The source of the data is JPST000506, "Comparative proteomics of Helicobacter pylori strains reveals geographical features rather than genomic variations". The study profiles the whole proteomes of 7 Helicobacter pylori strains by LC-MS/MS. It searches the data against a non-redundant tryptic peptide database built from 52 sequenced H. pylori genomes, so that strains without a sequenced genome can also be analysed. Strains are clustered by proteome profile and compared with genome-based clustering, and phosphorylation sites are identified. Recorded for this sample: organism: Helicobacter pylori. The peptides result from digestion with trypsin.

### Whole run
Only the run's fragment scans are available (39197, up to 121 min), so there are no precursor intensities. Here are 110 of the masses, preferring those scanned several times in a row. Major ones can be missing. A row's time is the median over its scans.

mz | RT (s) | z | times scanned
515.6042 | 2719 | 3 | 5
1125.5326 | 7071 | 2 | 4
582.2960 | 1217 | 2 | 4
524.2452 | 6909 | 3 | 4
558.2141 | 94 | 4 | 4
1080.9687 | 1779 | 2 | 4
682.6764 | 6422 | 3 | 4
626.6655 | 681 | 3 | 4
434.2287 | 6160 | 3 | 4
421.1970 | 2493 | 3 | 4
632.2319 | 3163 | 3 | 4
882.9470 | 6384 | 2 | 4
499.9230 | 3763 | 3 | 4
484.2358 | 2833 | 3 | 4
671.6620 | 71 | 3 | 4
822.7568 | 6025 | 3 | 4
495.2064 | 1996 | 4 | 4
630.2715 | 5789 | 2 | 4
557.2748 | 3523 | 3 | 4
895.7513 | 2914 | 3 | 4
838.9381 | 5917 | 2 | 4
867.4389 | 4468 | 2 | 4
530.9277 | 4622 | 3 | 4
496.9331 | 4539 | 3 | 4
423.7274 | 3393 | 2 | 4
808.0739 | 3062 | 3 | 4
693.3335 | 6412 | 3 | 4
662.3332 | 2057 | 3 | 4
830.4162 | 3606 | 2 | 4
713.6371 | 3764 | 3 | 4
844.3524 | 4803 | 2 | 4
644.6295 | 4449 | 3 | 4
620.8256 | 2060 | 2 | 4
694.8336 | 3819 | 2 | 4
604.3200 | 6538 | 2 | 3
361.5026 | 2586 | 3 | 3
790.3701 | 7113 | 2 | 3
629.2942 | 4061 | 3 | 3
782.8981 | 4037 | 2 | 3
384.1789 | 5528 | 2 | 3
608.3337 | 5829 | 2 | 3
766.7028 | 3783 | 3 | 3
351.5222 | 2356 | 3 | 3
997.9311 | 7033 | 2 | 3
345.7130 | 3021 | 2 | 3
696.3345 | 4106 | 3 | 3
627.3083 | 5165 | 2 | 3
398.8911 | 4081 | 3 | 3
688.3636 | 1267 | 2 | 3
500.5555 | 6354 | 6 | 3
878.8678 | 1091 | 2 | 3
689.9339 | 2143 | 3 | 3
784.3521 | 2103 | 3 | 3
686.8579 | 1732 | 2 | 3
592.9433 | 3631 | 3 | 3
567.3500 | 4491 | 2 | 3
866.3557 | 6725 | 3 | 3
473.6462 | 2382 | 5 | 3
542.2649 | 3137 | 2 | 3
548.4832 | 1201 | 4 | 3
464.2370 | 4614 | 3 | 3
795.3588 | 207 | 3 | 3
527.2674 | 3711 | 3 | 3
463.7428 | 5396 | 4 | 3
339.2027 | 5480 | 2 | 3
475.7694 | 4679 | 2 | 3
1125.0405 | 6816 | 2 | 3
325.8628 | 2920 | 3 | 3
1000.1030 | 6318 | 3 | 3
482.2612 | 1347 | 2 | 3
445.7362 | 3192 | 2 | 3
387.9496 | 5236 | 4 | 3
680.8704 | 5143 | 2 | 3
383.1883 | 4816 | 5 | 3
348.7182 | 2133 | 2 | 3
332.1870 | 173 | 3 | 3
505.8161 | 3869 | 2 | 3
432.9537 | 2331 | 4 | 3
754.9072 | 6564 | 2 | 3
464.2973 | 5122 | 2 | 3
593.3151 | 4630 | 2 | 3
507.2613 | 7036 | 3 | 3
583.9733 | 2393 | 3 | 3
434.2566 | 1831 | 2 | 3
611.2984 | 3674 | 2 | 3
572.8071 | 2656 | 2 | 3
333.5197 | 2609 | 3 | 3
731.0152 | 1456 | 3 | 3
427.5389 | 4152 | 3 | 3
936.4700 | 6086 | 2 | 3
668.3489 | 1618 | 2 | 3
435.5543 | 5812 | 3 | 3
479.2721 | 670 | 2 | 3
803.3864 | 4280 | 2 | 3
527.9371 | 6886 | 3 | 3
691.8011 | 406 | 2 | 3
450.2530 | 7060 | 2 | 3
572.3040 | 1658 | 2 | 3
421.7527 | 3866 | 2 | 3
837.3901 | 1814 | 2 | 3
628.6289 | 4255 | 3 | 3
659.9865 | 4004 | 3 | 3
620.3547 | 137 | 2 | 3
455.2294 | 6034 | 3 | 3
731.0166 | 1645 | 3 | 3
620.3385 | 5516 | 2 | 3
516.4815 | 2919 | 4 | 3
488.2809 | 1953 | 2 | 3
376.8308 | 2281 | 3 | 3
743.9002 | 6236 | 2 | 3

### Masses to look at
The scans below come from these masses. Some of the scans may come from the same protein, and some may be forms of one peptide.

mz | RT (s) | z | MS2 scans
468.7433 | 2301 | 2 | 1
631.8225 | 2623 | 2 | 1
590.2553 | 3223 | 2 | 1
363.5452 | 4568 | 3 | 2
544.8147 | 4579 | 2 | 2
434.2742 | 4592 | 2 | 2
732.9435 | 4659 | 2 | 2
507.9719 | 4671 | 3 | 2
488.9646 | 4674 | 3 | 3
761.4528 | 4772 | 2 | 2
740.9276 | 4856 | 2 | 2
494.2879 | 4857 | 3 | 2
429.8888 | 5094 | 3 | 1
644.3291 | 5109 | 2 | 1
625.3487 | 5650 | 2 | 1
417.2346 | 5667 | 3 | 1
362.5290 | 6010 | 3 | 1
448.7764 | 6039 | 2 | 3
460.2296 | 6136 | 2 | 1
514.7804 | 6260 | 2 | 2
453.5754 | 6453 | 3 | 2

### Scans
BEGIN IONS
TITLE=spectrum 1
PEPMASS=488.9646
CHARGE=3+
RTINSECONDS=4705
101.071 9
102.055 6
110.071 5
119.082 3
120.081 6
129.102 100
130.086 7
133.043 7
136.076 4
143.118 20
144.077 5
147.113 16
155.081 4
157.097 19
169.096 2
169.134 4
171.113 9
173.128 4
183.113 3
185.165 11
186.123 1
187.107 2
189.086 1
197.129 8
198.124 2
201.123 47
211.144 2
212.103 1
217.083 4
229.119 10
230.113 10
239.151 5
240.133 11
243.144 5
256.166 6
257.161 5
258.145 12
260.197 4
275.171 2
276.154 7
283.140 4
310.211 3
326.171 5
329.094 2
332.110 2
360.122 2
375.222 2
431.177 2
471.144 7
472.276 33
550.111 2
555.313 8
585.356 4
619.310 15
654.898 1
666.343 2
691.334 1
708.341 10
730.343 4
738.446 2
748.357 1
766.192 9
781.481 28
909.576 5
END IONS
Shortlist:
  GVVATQKPVIPVEK	firm, 99%
From: Acetone carboxylase subunit beta (BB406_06760, A0AAE5P038)
Explained peaks:
- y1, 147.113
- y2, 276.154
- y3, 375.222
- y4, 472.276
- y5, 585.356
- y7, 781.481
- y8, 909.576
- y12 2+, 654.898
- b2, 157.097
- b3, 256.166
- y1-NH3, 130.086
- y2-H2O, 258.145
- a2, 129.102
- int(VA-CO), 143.118
- int(PV-CO), 169.134
- int(VA), 171.113
- int(PV), 197.129
- int(VE-CO), 201.123
- int(IP), 211.144
- int(TQ-H2O), 212.103
- int(VE), 229.119
- int(TQ), 230.113
- int(QK), 257.161
- int(PVI), 310.211
- int(PVE), 326.171
- Imm-Q, 101.071
- Imm-E, 102.055

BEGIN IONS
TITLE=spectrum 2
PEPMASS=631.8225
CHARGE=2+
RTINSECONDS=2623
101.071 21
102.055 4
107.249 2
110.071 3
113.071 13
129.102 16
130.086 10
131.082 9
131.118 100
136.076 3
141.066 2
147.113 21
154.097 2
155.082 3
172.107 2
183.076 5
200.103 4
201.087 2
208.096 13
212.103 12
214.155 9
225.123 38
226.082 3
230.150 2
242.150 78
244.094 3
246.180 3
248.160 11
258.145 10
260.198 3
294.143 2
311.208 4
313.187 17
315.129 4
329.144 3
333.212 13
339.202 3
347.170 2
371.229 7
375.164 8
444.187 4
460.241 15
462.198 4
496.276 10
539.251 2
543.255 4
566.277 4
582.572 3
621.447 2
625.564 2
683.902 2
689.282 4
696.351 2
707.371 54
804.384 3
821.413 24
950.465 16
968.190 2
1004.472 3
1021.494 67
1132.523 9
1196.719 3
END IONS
Shortlist:
  LQAENPNYSVK	firm, 99%
From: Endolytic peptidoglycan transglycosylase RlpA (rlpA, O26091)
Explained peaks:
- y1, 147.113
- y2, 246.180
- y3, 333.212
- y4, 496.276
- y6, 707.371
- y7, 821.413
- y8, 950.465
- y9, 1021.494
- b2, 242.150
- b3, 313.187
- y1-H2O, 129.102
- y1-NH3, 130.086
- y7-NH3, 804.384
- y9-NH3, 1004.472
- y10-NH3, 1132.523
- y10-H2O 2+, 566.277
- b2-NH3, 225.123
- b5-NH3, 539.251
- a2, 214.155
- int(QA-CO), 172.107
- int(AE-H2O), 183.076
- int(QA), 200.103
- int(AE), 201.087
- int(NP), 212.103
- int(EN-H2O), 226.082
- int(EN), 244.094
- int(AEN), 315.129
- int(QAE), 329.144
- int(PNY), 375.164
- int(PNYS), 462.198
- Imm-Q, 101.071
- Imm-E, 102.055
- Imm-Y, 136.076

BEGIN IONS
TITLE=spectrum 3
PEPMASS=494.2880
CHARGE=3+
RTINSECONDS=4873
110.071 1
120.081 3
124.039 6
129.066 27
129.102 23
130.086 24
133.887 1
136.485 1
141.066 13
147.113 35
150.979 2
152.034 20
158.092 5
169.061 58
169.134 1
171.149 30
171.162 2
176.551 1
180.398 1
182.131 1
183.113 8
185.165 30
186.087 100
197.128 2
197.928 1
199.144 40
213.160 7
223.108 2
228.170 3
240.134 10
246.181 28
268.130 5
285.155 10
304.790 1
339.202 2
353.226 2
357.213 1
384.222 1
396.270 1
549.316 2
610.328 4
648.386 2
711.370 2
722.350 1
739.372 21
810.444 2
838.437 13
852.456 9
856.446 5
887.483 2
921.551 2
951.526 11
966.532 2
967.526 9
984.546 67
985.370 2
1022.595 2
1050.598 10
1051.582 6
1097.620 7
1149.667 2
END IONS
Shortlist:
  GQVVIPVRQEEVK	firm, 99%
From: Acetone carboxylase subunit beta (BB406_06760, A0AAE5P038)
Explained peaks:
- y1, 147.113
- y2, 246.181
- y7, 887.483
- y8, 984.546
- y9, 1097.620
- y9 2+, 549.316
- y11 2+, 648.386
- b2, 186.087
- b3, 285.155
- b4, 384.222
- y1-H2O, 129.102
- y1-NH3, 130.086
- y2-H2O, 228.170
- y3-H2O, 357.213
- y8-H2O, 966.532
- y8-NH3, 967.526
- b2-NH3, 169.061
- b3-NH3, 268.130
- a2, 158.092
- int(PV-CO), 169.134
- int(VV-CO), 171.149
- int(VI-CO), 185.165
- int(PV), 197.128
- int(VV), 199.144
- int(VI), 213.160
- int(PVR), 353.226
- int(PVRQE), 610.328
- int(PVRQEE), 739.372

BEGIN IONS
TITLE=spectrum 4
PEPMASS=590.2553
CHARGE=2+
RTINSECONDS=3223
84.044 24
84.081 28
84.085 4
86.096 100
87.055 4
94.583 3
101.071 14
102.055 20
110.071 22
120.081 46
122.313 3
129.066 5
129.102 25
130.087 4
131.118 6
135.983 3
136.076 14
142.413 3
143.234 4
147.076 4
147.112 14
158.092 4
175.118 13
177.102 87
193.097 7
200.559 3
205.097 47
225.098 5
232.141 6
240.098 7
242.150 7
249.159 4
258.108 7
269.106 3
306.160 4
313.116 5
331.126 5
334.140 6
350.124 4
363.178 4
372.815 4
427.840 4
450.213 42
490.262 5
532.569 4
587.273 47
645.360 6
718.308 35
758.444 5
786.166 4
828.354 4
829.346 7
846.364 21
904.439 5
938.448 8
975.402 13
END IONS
Shortlist:
  GFEQMHSMGR	firm, 99%
From: Acetone carboxylase subunit beta (BB406_06760, A0AAE5P038)
Explained peaks:
- y1, 175.118
- y2, 232.141
- y3, 363.178
- y4, 450.213
- y5, 587.273
- y6, 718.308
- y7, 846.364
- y8, 975.402
- b2, 205.097
- b3, 334.140
- y1-NH3, 158.092
- y7-H2O, 828.354
- y7-NH3, 829.346
- a2, 177.102
- int(HS), 225.098
- int(EQ-H2O), 240.098
- int(EQ), 258.108
- int(MH), 269.106
- Imm-E-H2O, 84.044
- Imm-Q, 101.071
- Imm-E, 102.055
- Imm-H, 110.071
- Imm-F, 120.081

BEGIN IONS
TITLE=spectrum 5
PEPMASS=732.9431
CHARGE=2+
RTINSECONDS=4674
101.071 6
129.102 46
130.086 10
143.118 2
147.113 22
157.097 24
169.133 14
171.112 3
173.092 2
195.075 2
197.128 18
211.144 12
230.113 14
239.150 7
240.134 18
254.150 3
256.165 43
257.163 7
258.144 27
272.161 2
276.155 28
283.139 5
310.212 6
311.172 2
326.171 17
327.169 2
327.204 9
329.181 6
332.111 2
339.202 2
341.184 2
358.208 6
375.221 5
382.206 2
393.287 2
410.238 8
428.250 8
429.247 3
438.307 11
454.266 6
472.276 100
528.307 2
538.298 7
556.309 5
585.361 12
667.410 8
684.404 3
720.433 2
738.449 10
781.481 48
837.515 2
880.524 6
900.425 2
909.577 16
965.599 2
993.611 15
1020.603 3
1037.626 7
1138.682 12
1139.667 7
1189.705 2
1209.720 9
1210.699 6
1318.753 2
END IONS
The same neutral mass as scan 1, at another charge. Recurring here: that scan's b3, y1, y2, y3, y4, y5, y7 and y8.
Shortlist:
  GVVATQKPVIPVEK	firm, 99%
From: Acetone carboxylase subunit beta (BB406_06760, A0AAE5P038)
Explained peaks:
- y1, 147.113
- y2, 276.155
- y3, 375.221
- y4, 472.276
- y5, 585.361
- y7, 781.481
- y8, 909.577
- y9, 1037.626
- y10, 1138.682
- y11, 1209.720
- b2, 157.097
- b3, 256.165
- b4, 327.204
- b5, 428.250
- b6, 556.309
- b7, 684.404
- b9, 880.524
- b10, 993.611
- y1-NH3, 130.086
- y2-H2O, 258.144
- y4-H2O, 454.266
- y9-NH3, 1020.603
- b5-H2O, 410.238
- b6-H2O, 538.298
- a2, 129.102
- int(VA-CO), 143.118
- int(PV-CO), 169.133
- int(VA), 171.112
- int(AT), 173.092
- int(PV), 197.128
- int(IP), 211.144
- int(TQ), 230.113
- int(VAT-H2O), 254.150
- int(QK), 257.163
- int(VAT), 272.161
- int(PVI), 310.212
- int(PVE), 326.171
- int(TQK), 358.208
- int(ATQK), 429.247
- int(KPVI), 438.307
- Imm-Q, 101.071

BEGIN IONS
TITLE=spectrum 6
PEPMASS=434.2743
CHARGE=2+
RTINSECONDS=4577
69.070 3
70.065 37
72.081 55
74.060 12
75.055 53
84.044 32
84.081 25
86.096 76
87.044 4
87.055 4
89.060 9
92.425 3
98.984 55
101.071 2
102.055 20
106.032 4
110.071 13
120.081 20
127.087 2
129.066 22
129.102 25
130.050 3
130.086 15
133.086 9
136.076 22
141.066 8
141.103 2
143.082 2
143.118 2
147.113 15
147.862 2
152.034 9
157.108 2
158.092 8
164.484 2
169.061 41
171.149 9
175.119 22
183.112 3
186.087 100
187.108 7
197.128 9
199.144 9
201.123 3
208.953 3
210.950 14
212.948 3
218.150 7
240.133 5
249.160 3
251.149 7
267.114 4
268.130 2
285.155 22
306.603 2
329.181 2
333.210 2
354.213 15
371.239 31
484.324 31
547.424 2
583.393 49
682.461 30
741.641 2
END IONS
Compared with scan 3, the neutral mass is about 613.31 Da lighter. Shared peaks include that scan's b2 and b3. Moved by the same mass: that scan's y8 to 371.239 (y3 here), y9 to 484.324 (y4 here).
Shortlist:
  GQVVIPVR	firm, 99%
From: Acetone carboxylase subunit beta (BB406_06760, A0AAE5P038)
Explained peaks:
- y1, 175.119
- y3, 371.239
- y4, 484.324
- y5, 583.393
- y6, 682.461
- b2, 186.087
- b3, 285.155
- y1-H2O, 157.108
- y3-NH3, 354.213
- b2-NH3, 169.061
- b3-NH3, 268.130
- a2, 158.092
- int(VV-CO), 171.149
- int(PV), 197.128
- int(VV), 199.144
- Imm-P, 70.065
- Imm-V, 72.081
- Imm-Q-NH3, 84.044
- Imm-L/I, 86.096
- Imm-Q, 101.071

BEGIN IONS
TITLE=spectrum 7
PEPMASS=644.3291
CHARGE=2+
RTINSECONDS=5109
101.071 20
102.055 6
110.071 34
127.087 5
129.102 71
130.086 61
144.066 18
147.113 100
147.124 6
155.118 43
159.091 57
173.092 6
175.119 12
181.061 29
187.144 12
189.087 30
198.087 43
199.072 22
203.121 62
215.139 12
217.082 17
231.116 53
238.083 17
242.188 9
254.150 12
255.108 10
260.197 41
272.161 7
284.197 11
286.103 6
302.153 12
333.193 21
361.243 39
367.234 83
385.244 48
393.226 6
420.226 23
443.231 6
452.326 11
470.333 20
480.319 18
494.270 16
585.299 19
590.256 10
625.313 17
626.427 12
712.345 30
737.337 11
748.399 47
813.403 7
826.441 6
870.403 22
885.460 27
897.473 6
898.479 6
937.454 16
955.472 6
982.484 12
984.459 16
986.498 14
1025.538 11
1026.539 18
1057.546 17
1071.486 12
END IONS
Shortlist:
  VMATHGGTISWK	firm, 99%
From: Acetone carboxylase subunit beta (BB406_06760, A0AAE5P038)
Explained peaks:
- y1, 147.113
- y2, 333.193
- y3, 420.226
- y7, 748.399
- y8, 885.460
- y8 2+, 443.231
- y9, 986.498
- y10, 1057.546
- b2, 231.116
- b3, 302.153
- b10, 955.472
- y1-H2O, 129.102
- y1-NH3, 130.086
- b8-H2O, 737.337
- b10-H2O, 937.454
- a2, 203.121
- int(GTI-H2O), 254.150
- int(GTI), 272.161
- Imm-H, 110.071
- Imm-W, 159.091

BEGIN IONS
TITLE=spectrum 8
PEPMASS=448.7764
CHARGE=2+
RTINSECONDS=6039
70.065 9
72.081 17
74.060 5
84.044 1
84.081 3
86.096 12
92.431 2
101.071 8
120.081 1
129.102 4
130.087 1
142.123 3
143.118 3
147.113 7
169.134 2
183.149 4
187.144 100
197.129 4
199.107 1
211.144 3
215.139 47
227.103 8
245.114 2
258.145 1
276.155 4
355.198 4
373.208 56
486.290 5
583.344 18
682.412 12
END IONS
Shortlist:
  TIVPLPEK	firm, 99%
From: Lysine--tRNA ligase (lysS, P56126)
Explained peaks:
- y1, 147.113
- y2, 276.155
- y3, 373.208
- y4, 486.290
- y5, 583.344
- y6, 682.412
- b2, 215.139
- y1-H2O, 129.102
- y1-NH3, 130.087
- y2-H2O, 258.145
- y3-H2O, 355.198
- b2-H2O, 197.129
- a1, 74.060
- a2, 187.144
- int(PL-CO), 183.149
- int(PE-CO), 199.107
- int(PL), 211.144
- int(PE), 227.103
- Imm-P, 70.065
- Imm-V, 72.081
- Imm-E-H2O, 84.044
- Imm-K-NH3, 84.081
- Imm-L/I, 86.096

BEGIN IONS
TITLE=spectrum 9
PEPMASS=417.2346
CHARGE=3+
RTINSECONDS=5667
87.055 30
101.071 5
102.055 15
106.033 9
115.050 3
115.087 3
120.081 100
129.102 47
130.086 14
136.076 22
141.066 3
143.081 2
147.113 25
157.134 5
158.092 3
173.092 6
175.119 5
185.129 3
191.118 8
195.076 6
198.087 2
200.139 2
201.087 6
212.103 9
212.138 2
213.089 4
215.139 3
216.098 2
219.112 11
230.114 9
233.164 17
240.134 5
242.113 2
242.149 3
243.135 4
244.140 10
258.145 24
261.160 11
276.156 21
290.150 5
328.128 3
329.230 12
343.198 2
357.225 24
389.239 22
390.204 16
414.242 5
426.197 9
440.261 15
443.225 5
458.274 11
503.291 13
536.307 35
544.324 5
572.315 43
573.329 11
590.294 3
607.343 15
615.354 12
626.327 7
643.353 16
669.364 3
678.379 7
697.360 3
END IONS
Shortlist:
  RSLTNAAFLEK	firm, 99%
From: Lysine--tRNA ligase (lysS, P56126)
Explained peaks:
- y1, 147.113
- y2, 276.156
- y3, 389.239
- y4, 536.307
- y5, 607.343
- y6, 678.379
- b2, 244.140
- b3, 357.225
- b4, 458.274
- b5, 572.315
- b6, 643.353
- y1-H2O, 129.102
- y1-NH3, 130.086
- y2-H2O, 258.145
- b4-H2O, 440.261
- b6-NH3, 626.327
- b7-NH3, 697.360
- a3, 329.230
- a6, 615.354
- int(AA-CO), 115.087
- int(AA), 143.081
- int(AF-CO), 191.118
- int(TN-H2O), 198.087
- int(LT), 215.139
- int(TN), 216.098
- int(AF), 219.112
- int(FL-CO), 233.164
- int(LE), 243.135
- int(FL), 261.160
- int(AAF), 290.150
- int(FLE), 390.204
- Imm-N, 87.055
- Imm-E, 102.055
- Imm-F, 120.081

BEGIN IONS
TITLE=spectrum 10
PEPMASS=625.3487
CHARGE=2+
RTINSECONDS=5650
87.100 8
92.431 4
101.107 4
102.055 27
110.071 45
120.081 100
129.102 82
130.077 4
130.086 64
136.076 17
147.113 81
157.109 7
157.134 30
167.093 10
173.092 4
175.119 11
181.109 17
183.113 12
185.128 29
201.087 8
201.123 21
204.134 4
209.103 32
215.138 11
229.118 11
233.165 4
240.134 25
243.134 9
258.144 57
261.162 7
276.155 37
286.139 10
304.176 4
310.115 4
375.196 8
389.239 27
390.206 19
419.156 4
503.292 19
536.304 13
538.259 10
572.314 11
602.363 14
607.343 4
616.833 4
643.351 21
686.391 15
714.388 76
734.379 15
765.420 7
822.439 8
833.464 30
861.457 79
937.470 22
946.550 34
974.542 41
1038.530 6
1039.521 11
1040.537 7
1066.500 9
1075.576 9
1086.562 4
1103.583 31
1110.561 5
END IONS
Same neutral mass as scan 9, at another charge and at about the same time. Recurring here: that scan's b5, b6, y1, y2, y3, y4 and y5.
Shortlist:
  RSLTNAAFLEK	firm, 99%
From: Lysine--tRNA ligase (lysS, P56126)
Explained peaks:
- y1, 147.113
- y2, 276.155
- y3, 389.239
- y4, 536.304
- y5, 607.343
- y5 2+, 304.176
- b5, 572.314
- b6, 643.351
- b7, 714.388
- b8, 861.457
- b9, 974.542
- b10, 1103.583
- y1-H2O, 129.102
- y1-NH3, 130.086
- y2-H2O, 258.144
- y10-H2O, 1075.576
- b10-NH3, 1086.562
- a7, 686.391
- a8, 833.464
- a9, 946.550
- p-NH3 2+, 616.833
- int(SL-H2O), 183.113
- int(SL), 201.123
- int(LT), 215.138
- int(FL-CO), 233.165
- int(LE), 243.134
- int(FL), 261.162
- Imm-K, 101.107
- Imm-E, 102.055
- Imm-F, 120.081

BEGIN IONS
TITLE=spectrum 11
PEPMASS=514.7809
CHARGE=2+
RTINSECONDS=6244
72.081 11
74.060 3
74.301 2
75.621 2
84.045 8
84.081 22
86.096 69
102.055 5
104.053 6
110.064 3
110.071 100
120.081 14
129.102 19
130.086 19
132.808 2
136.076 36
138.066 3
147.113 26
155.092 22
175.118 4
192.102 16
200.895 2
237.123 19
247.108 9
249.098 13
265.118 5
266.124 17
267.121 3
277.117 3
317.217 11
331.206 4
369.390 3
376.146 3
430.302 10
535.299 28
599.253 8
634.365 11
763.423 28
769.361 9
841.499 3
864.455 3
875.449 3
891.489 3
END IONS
Shortlist:
  HQGFEIGLK	firm, 99%
From: Uncharacterized protein (BIZ48_00040, A0A086RS75)
Explained peaks:
- y1, 147.113
- y3, 317.217
- y4, 430.302
- y7, 763.423
- y8, 891.489
- b2, 266.124
- b5, 599.253
- b7, 769.361
- y1-H2O, 129.102
- y1-NH3, 130.086
- b2-NH3, 249.098
- int(FE), 277.117
- Imm-E-H2O, 84.045
- Imm-K-NH3, 84.081
- Imm-L/I, 86.096
- Imm-E, 102.055
- Imm-H, 110.071
- Imm-F, 120.081
Another precursor seems to contribute: YTEVGFVGR/2 at m/z 514.26, with y1 175.118, b2 265.118, y3 331.206, y5 535.299, y6 634.365, y8 864.455

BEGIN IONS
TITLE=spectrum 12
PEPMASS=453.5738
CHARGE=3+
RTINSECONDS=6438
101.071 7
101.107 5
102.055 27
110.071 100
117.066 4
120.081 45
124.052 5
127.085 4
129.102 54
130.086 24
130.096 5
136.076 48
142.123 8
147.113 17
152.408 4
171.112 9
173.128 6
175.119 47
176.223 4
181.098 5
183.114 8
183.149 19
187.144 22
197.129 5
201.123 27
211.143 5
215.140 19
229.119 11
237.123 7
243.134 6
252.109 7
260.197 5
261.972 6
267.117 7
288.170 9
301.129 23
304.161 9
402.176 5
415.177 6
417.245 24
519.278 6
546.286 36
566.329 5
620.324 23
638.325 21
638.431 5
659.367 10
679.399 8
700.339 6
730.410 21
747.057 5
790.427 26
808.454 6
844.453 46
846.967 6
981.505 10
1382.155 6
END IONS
Shortlist:
  ITYHNALEIER	firm, 99%
From: a variant or close relative of Lysine--tRNA ligase (lysS, P56126)
Explained peaks:
- y1, 175.119
- y2, 304.161
- y3, 417.245
- y4, 546.286
- y5, 659.367
- y6, 730.410
- y7, 844.453
- y8, 981.505
- b2, 215.140
- b6, 700.339
- b2-H2O, 197.129
- b9-H2O 2+, 519.278
- a2, 187.144
- int(LE), 243.134
- int(HN), 252.109
- int(YH), 301.129
- int(TYH), 402.176
- Imm-E, 102.055
- Imm-H, 110.071
- Imm-Y, 136.076

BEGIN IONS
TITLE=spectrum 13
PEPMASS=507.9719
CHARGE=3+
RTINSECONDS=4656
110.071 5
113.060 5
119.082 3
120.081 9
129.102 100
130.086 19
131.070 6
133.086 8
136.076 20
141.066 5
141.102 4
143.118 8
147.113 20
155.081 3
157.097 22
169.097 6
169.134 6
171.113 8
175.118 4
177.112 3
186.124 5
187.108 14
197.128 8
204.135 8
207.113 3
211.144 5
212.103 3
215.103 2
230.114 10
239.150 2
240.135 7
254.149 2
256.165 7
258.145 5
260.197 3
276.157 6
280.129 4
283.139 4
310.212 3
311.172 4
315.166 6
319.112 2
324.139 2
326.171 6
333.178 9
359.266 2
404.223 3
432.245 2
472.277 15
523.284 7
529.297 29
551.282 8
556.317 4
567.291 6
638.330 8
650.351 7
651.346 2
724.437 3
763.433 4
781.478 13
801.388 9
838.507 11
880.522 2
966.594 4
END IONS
Compared with scan 1, the neutral mass is about 57.02 Da heavier. Shared peaks include scan 1's b2, b3 and y1. Shifted by that mass: scan 1's y2 to 333.178, y3 to 432.245, y4 to 529.297, y7 to 838.507, y8 to 966.594.
Shortlist:
  GVVATQKPVIPVE[+57.0215]K	fair, 70%
From: Acetone carboxylase subunit beta (BB406_06760, A0AAE5P038), if the peptide is right
Explained peaks:
- y1, 147.113
- y2, 333.178
- y3, 432.245
- y4, 529.297
- y7, 838.507
- y8, 966.594
- b2, 157.097
- b3, 256.165
- b6, 556.317
- b9, 880.522
- y1-NH3, 130.086
- y2-H2O, 315.166
- y6-NH3, 724.437
- b8-H2O, 763.433
- a2, 129.102
- int(VA-CO), 143.118
- int(PV-CO), 169.134
- int(VA), 171.113
- int(PV), 197.128
- int(IP), 211.144
- int(TQ-H2O), 212.103
- int(TQ), 230.114
- int(PVI), 310.212

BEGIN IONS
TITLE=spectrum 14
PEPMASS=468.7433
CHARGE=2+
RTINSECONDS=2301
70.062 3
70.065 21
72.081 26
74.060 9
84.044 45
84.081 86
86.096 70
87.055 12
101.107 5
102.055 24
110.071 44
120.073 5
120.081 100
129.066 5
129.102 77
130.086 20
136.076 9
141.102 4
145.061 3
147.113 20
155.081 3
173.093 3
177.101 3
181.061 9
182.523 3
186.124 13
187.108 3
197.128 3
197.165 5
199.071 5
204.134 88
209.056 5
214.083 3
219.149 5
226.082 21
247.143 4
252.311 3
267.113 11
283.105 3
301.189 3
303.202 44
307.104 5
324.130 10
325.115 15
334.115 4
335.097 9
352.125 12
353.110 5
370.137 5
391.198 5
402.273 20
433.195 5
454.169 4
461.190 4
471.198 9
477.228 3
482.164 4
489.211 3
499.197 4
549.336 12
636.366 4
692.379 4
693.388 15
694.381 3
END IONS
Shortlist:
  ENGSFVVGK	firm, 99%
From: Acetone carboxylase subunit beta (BB406_06760, A0AAE5P038)
Explained peaks:
- y1, 147.113
- y2, 204.134
- y3, 303.202
- y4, 402.273
- y5, 549.336
- y6, 636.366
- y7, 693.388
- y1-H2O, 129.102
- y1-NH3, 130.086
- y2-H2O, 186.124
- y2-NH3, 187.108
- b2-H2O, 226.082
- b3-H2O, 283.105
- b4-H2O, 370.137
- a1, 102.055
- int(GS), 145.061
- int(FV-CO), 219.149
- int(FV), 247.143
- int(GSFV), 391.198
- Imm-V, 72.081
- Imm-E-H2O, 84.044
- Imm-K-NH3, 84.081
- Imm-N, 87.055
- Imm-K, 101.107
- Imm-F, 120.081

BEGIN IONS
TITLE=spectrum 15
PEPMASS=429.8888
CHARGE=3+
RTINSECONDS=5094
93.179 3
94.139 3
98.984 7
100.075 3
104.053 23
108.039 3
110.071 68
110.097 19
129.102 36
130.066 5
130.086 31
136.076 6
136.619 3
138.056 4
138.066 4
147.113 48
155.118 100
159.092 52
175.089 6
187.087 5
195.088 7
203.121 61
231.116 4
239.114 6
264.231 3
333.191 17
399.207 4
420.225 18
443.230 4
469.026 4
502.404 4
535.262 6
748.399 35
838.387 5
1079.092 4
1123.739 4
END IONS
Same neutral mass as scan 7, in a different charge state and at about the same time. Recurring here: that scan's b2, y1, y2, y3, y7 and y8 2+.
Shortlist:
  VMATHGGTISWK	firm, 99%
From: Acetone carboxylase subunit beta (BB406_06760, A0AAE5P038)
Explained peaks:
- y1, 147.113
- y2, 333.191
- y3, 420.225
- y7, 748.399
- y8 2+, 443.230
- b2, 231.116
- y1-H2O, 129.102
- y1-NH3, 130.086
- a2, 203.121
- int(HG), 195.088
- int(TH), 239.114
- Imm-M, 104.053
- Imm-H, 110.071
- Imm-W, 159.092

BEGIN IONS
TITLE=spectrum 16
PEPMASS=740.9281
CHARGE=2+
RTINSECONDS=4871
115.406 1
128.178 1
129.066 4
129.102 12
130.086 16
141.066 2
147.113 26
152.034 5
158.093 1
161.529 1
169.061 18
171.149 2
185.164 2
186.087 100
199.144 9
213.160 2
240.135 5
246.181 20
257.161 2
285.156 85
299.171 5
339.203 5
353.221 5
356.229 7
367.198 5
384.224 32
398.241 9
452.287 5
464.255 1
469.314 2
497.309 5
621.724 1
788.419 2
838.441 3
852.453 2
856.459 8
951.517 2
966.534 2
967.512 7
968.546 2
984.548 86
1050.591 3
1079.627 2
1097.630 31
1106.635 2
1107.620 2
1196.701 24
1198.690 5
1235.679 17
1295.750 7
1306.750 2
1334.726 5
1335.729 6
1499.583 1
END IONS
Same neutral mass as scan 3, in a different charge state and at about the same time. Shared peaks include scan 3's b2, b3, b4, y1, y2, y8 and y9.
Shortlist:
  GQVVIPVRQEEVK	firm, 99%
From: Acetone carboxylase subunit beta (BB406_06760, A0AAE5P038)
Explained peaks:
- y1, 147.113
- y2, 246.181
- y6, 788.419
- y8, 984.548
- y9, 1097.630
- y10, 1196.701
- b2, 186.087
- b3, 285.156
- b4, 384.224
- b5, 497.309
- b10, 1106.635
- b11, 1235.679
- y1-H2O, 129.102
- y1-NH3, 130.086
- y8-H2O, 966.534
- y8-NH3, 967.512
- y9-H2O, 1079.627
- b2-NH3, 169.061
- b4-NH3, 367.198
- a2, 158.093
- a3, 257.161
- a4, 356.229
- a5, 469.314
- int(VV-CO), 171.149
- int(VI-CO), 185.164
- int(VV), 199.144
- int(VI), 213.160

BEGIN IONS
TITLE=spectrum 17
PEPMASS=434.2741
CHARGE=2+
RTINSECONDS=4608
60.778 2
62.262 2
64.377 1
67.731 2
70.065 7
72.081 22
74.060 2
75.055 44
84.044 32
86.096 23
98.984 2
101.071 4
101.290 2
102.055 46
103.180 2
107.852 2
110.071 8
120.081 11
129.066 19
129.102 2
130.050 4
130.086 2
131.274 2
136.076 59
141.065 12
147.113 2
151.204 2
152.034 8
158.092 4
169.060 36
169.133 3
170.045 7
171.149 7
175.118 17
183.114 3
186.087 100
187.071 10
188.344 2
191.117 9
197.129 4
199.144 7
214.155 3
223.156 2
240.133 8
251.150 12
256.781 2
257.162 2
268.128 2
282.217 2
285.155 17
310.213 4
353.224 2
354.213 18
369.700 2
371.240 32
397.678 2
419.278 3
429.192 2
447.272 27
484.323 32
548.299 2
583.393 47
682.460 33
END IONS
The same precursor as scan 6. Shared peaks include that scan's b2, b3, y1, y3, y4, y5 and y6.
Shortlist:
  GQVVIPVR	firm, 99%
From: Acetone carboxylase subunit beta (BB406_06760, A0AAE5P038)
Explained peaks:
- y1, 175.118
- y3, 371.240
- y4, 484.323
- y5, 583.393
- y6, 682.460
- b2, 186.087
- b3, 285.155
- y3-NH3, 354.213
- b2-NH3, 169.060
- b3-NH3, 268.128
- a2, 158.092
- a3, 257.162
- int(PV-CO), 169.133
- int(VV-CO), 171.149
- int(PV), 197.129
- int(VV), 199.144
- int(VIP), 310.213
- Imm-P, 70.065
- Imm-V, 72.081
- Imm-Q-NH3, 84.044
- Imm-L/I, 86.096
- Imm-Q, 101.071

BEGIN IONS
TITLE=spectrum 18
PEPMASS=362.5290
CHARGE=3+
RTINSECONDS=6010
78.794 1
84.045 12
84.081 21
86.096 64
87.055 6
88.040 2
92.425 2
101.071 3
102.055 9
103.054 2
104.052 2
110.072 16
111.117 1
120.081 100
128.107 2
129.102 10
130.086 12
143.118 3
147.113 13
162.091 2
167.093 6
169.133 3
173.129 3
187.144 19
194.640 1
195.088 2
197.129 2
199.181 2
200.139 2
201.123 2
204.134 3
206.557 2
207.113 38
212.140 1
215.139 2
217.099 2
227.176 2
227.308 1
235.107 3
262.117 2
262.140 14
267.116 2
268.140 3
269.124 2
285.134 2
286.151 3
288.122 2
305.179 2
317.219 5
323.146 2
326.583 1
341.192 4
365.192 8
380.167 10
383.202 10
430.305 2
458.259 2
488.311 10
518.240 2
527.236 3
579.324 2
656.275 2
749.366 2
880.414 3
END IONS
Compared with scan 11, this peptide measures about 57.02 Da heavier. The peaks in common include that scan's y1, y3 and y4. Moved by the same mass: scan 11's b2 to 323.146, b5 to 656.275.
Shortlist:
  [+57.0215]-HQGFEIGLK	tentative, 60%
  H[+57.0215]QGFEIGLK	speculative, 10%
The fragments leave the site open.
From: Uncharacterized protein (BIZ48_00040, A0A086RS75), if the peptide is right
Explained peaks (first sequence):
- y1, 147.113
- y3, 317.219
- y4, 430.305
- b1, 195.088
- b2, 323.146
- b3, 380.167
- b4, 527.236
- b5, 656.275
- y1-H2O, 129.102
- y1-NH3, 130.086
- a1, 167.093
- Imm-E-H2O, 84.045
- Imm-K-NH3, 84.081
- Imm-L/I, 86.096
- Imm-Q, 101.071
- Imm-E, 102.055
- Imm-H, 110.072
- Imm-F, 120.081

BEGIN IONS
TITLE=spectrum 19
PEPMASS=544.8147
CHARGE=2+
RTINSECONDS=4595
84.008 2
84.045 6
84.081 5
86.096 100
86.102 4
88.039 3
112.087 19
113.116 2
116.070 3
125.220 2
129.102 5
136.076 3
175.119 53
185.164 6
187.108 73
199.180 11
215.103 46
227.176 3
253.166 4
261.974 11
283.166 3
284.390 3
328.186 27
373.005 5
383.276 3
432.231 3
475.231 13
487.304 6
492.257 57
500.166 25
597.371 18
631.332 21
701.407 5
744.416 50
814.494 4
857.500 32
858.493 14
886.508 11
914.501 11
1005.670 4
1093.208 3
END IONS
Shortlist:
  DVILRPGYR	good, 95%
From: Acetone carboxylase subunit beta (BB406_06760, A0AAE5P038)
Explained peaks:
- y1, 175.119
- y4, 492.257
- y8 2+, 487.304
- b2, 215.103
- b3, 328.186
- b5, 597.371
- b8, 914.501
- y4-NH3, 475.231
- y5-NH3, 631.332
- y6-NH3, 744.416
- y7-NH3, 857.500
- a1, 88.039
- a2, 187.108
- a8, 886.508
- int(IL-CO), 199.180
- int(IL), 227.176
- int(ILR), 383.276
- Imm-L/I, 86.096
- Imm-R-NH3, 112.087
- Imm-Y, 136.076

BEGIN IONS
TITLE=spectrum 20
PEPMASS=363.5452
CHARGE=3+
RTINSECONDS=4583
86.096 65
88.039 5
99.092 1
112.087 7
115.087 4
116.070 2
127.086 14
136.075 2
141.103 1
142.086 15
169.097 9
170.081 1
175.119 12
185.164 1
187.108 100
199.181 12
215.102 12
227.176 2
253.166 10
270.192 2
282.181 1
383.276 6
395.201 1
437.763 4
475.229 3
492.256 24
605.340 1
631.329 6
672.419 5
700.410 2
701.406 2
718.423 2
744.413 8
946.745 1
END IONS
The same neutral mass as scan 19, at another charge and at about the same time. The peaks in common include that scan's b2, y1 and y4.
Shortlist:
  DVILRPGYR	firm, 98%
From: Acetone carboxylase subunit beta (BB406_06760, A0AAE5P038)
Explained peaks:
- y1, 175.119
- y3, 395.201
- y4, 492.256
- y7 2+, 437.763
- b2, 215.102
- y4-NH3, 475.229
- y5-NH3, 631.329
- y6-NH3, 744.413
- a1, 88.039
- a2, 187.108
- int(IL-CO), 199.181
- int(IL), 227.176
- int(LR), 270.192
- int(ILR), 383.276
- Imm-L/I, 86.096
- Imm-R-NH3, 112.087
- Imm-Y, 136.075

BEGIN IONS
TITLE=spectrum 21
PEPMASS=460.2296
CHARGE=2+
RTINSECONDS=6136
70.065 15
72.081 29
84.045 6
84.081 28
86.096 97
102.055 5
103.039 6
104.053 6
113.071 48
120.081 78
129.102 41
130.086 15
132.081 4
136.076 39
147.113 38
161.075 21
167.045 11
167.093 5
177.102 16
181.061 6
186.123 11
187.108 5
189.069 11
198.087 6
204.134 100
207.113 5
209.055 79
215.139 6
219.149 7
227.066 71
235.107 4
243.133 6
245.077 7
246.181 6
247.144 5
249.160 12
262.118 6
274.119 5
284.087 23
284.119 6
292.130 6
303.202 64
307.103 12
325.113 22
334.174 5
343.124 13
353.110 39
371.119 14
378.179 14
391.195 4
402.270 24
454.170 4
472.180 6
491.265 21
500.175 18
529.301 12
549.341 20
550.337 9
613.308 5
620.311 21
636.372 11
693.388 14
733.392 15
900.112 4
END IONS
Relative to scan 14, this peptide measures about 17.03 Da lighter. The peaks in common include that scan's y1, y2, y3, y4, y5, y6 and y7.
Shortlist:
  EN[-17.0265]GSFVVGK	fair, 75%
From: Acetone carboxylase subunit beta (BB406_06760, A0AAE5P038), if the peptide is right
Explained peaks:
- y1, 147.113
- y2, 204.134
- y3, 303.202
- y4, 402.270
- y5, 549.341
- y6, 636.372
- y7, 693.388
- b2, 227.066
- b3, 284.087
- b4, 371.119
- y1-H2O, 129.102
- y1-NH3, 130.086
- y2-H2O, 186.123
- y2-NH3, 187.108
- b2-H2O, 209.055
- b4-H2O, 353.110
- b5-H2O, 500.175
- a1, 102.055
- a4, 343.124
- int(SF-CO), 207.113
- int(FV-CO), 219.149
- int(SF), 235.107
- int(FV), 247.144
- int(GSF-H2O), 274.119
- int(GSF), 292.130
- int(SFV), 334.174
- int(GSFV), 391.195
- Imm-V, 72.081
- Imm-E-H2O, 84.045
- Imm-K-NH3, 84.081
- Imm-F, 120.081

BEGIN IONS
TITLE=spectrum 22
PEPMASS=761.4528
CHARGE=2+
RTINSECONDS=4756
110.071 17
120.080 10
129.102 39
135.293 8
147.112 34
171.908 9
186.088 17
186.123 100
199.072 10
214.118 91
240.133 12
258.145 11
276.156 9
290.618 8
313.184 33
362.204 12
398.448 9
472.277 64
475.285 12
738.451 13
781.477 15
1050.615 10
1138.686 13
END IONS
Compared with scan 1, the neutral mass is about 57.02 Da heavier. Recurring here: that scan's y1, y2, y4 and y7. Moved by the same mass: scan 1's b2 to 214.118, b3 to 313.184.
Shortlist:
  [+57.0215]-GVVATQKPVIPVEK	fair, 70%
From: Acetone carboxylase subunit beta (BB406_06760, A0AAE5P038), if the peptide is right
Explained peaks:
- y1, 147.112
- y2, 276.156
- y4, 472.277
- y7, 781.477
- y10, 1138.686
- b2, 214.118
- b3, 313.184
- b10, 1050.615
- y1-H2O, 129.102
- y2-H2O, 258.145
- b7-H2O 2+, 362.204
- a2, 186.123

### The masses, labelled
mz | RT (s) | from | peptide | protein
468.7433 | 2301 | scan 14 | ENGSFVVGK | Acetone carboxylase subunit beta (A0AAE5P038)
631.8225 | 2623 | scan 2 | LQAENPNYSVK | rlpA
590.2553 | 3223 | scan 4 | GFEQMHSMGR | Acetone carboxylase subunit beta (A0AAE5P038)
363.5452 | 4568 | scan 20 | DVILRPGYR | Acetone carboxylase subunit beta (A0AAE5P038)
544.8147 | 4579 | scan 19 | DVILRPGYR | Acetone carboxylase subunit beta (A0AAE5P038)
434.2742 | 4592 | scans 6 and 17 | GQVVIPVR | Acetone carboxylase subunit beta (A0AAE5P038)
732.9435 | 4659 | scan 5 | GVVATQKPVIPVEK | Acetone carboxylase subunit beta (A0AAE5P038)
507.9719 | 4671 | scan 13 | GVVATQKPVIPVE[+57.0215]K (uncertain) | Acetone carboxylase subunit beta (A0AAE5P038), if the peptide is right
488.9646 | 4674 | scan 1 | GVVATQKPVIPVEK | Acetone carboxylase subunit beta (A0AAE5P038)
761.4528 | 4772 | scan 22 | [+57.0215]-GVVATQKPVIPVEK (uncertain) | Acetone carboxylase subunit beta (A0AAE5P038), if the peptide is right
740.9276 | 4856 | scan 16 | GQVVIPVRQEEVK | Acetone carboxylase subunit beta (A0AAE5P038)
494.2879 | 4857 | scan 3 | GQVVIPVRQEEVK | Acetone carboxylase subunit beta (A0AAE5P038)
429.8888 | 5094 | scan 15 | VMATHGGTISWK | Acetone carboxylase subunit beta (A0AAE5P038)
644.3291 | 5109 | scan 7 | VMATHGGTISWK | Acetone carboxylase subunit beta (A0AAE5P038)
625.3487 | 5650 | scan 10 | RSLTNAAFLEK | lysS
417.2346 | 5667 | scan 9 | RSLTNAAFLEK | lysS
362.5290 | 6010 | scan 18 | [+57.0215]-HQGFEIGLK (uncertain) | Uncharacterized protein (A0A086RS75), if the peptide is right
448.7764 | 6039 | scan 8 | TIVPLPEK | lysS
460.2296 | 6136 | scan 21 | EN[-17.0265]GSFVVGK (uncertain) | Acetone carboxylase subunit beta (A0AAE5P038), if the peptide is right
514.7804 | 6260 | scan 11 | HQGFEIGLK | Uncharacterized protein (A0A086RS75)
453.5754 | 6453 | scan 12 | ITYHNALEIER | a variant or close relative of lysS

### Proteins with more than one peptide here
- Scans 1, 3, 4, 5, 6, 7, 14, 15, 16, 17, 19 and 20: 7 peptides of Acetone carboxylase subunit beta (BB406_06760, A0AAE5P038). These scans cover residues 25-33, 96-105, 147-159, 258-269, 557-565 and 625-638 of its 713 residues. Scans 13, 21 and 22 may belong here too.
- Scans 8, 9, 10 and 12: 3 peptides of Lysine--tRNA ligase (lysS, P56126) or of its close relatives.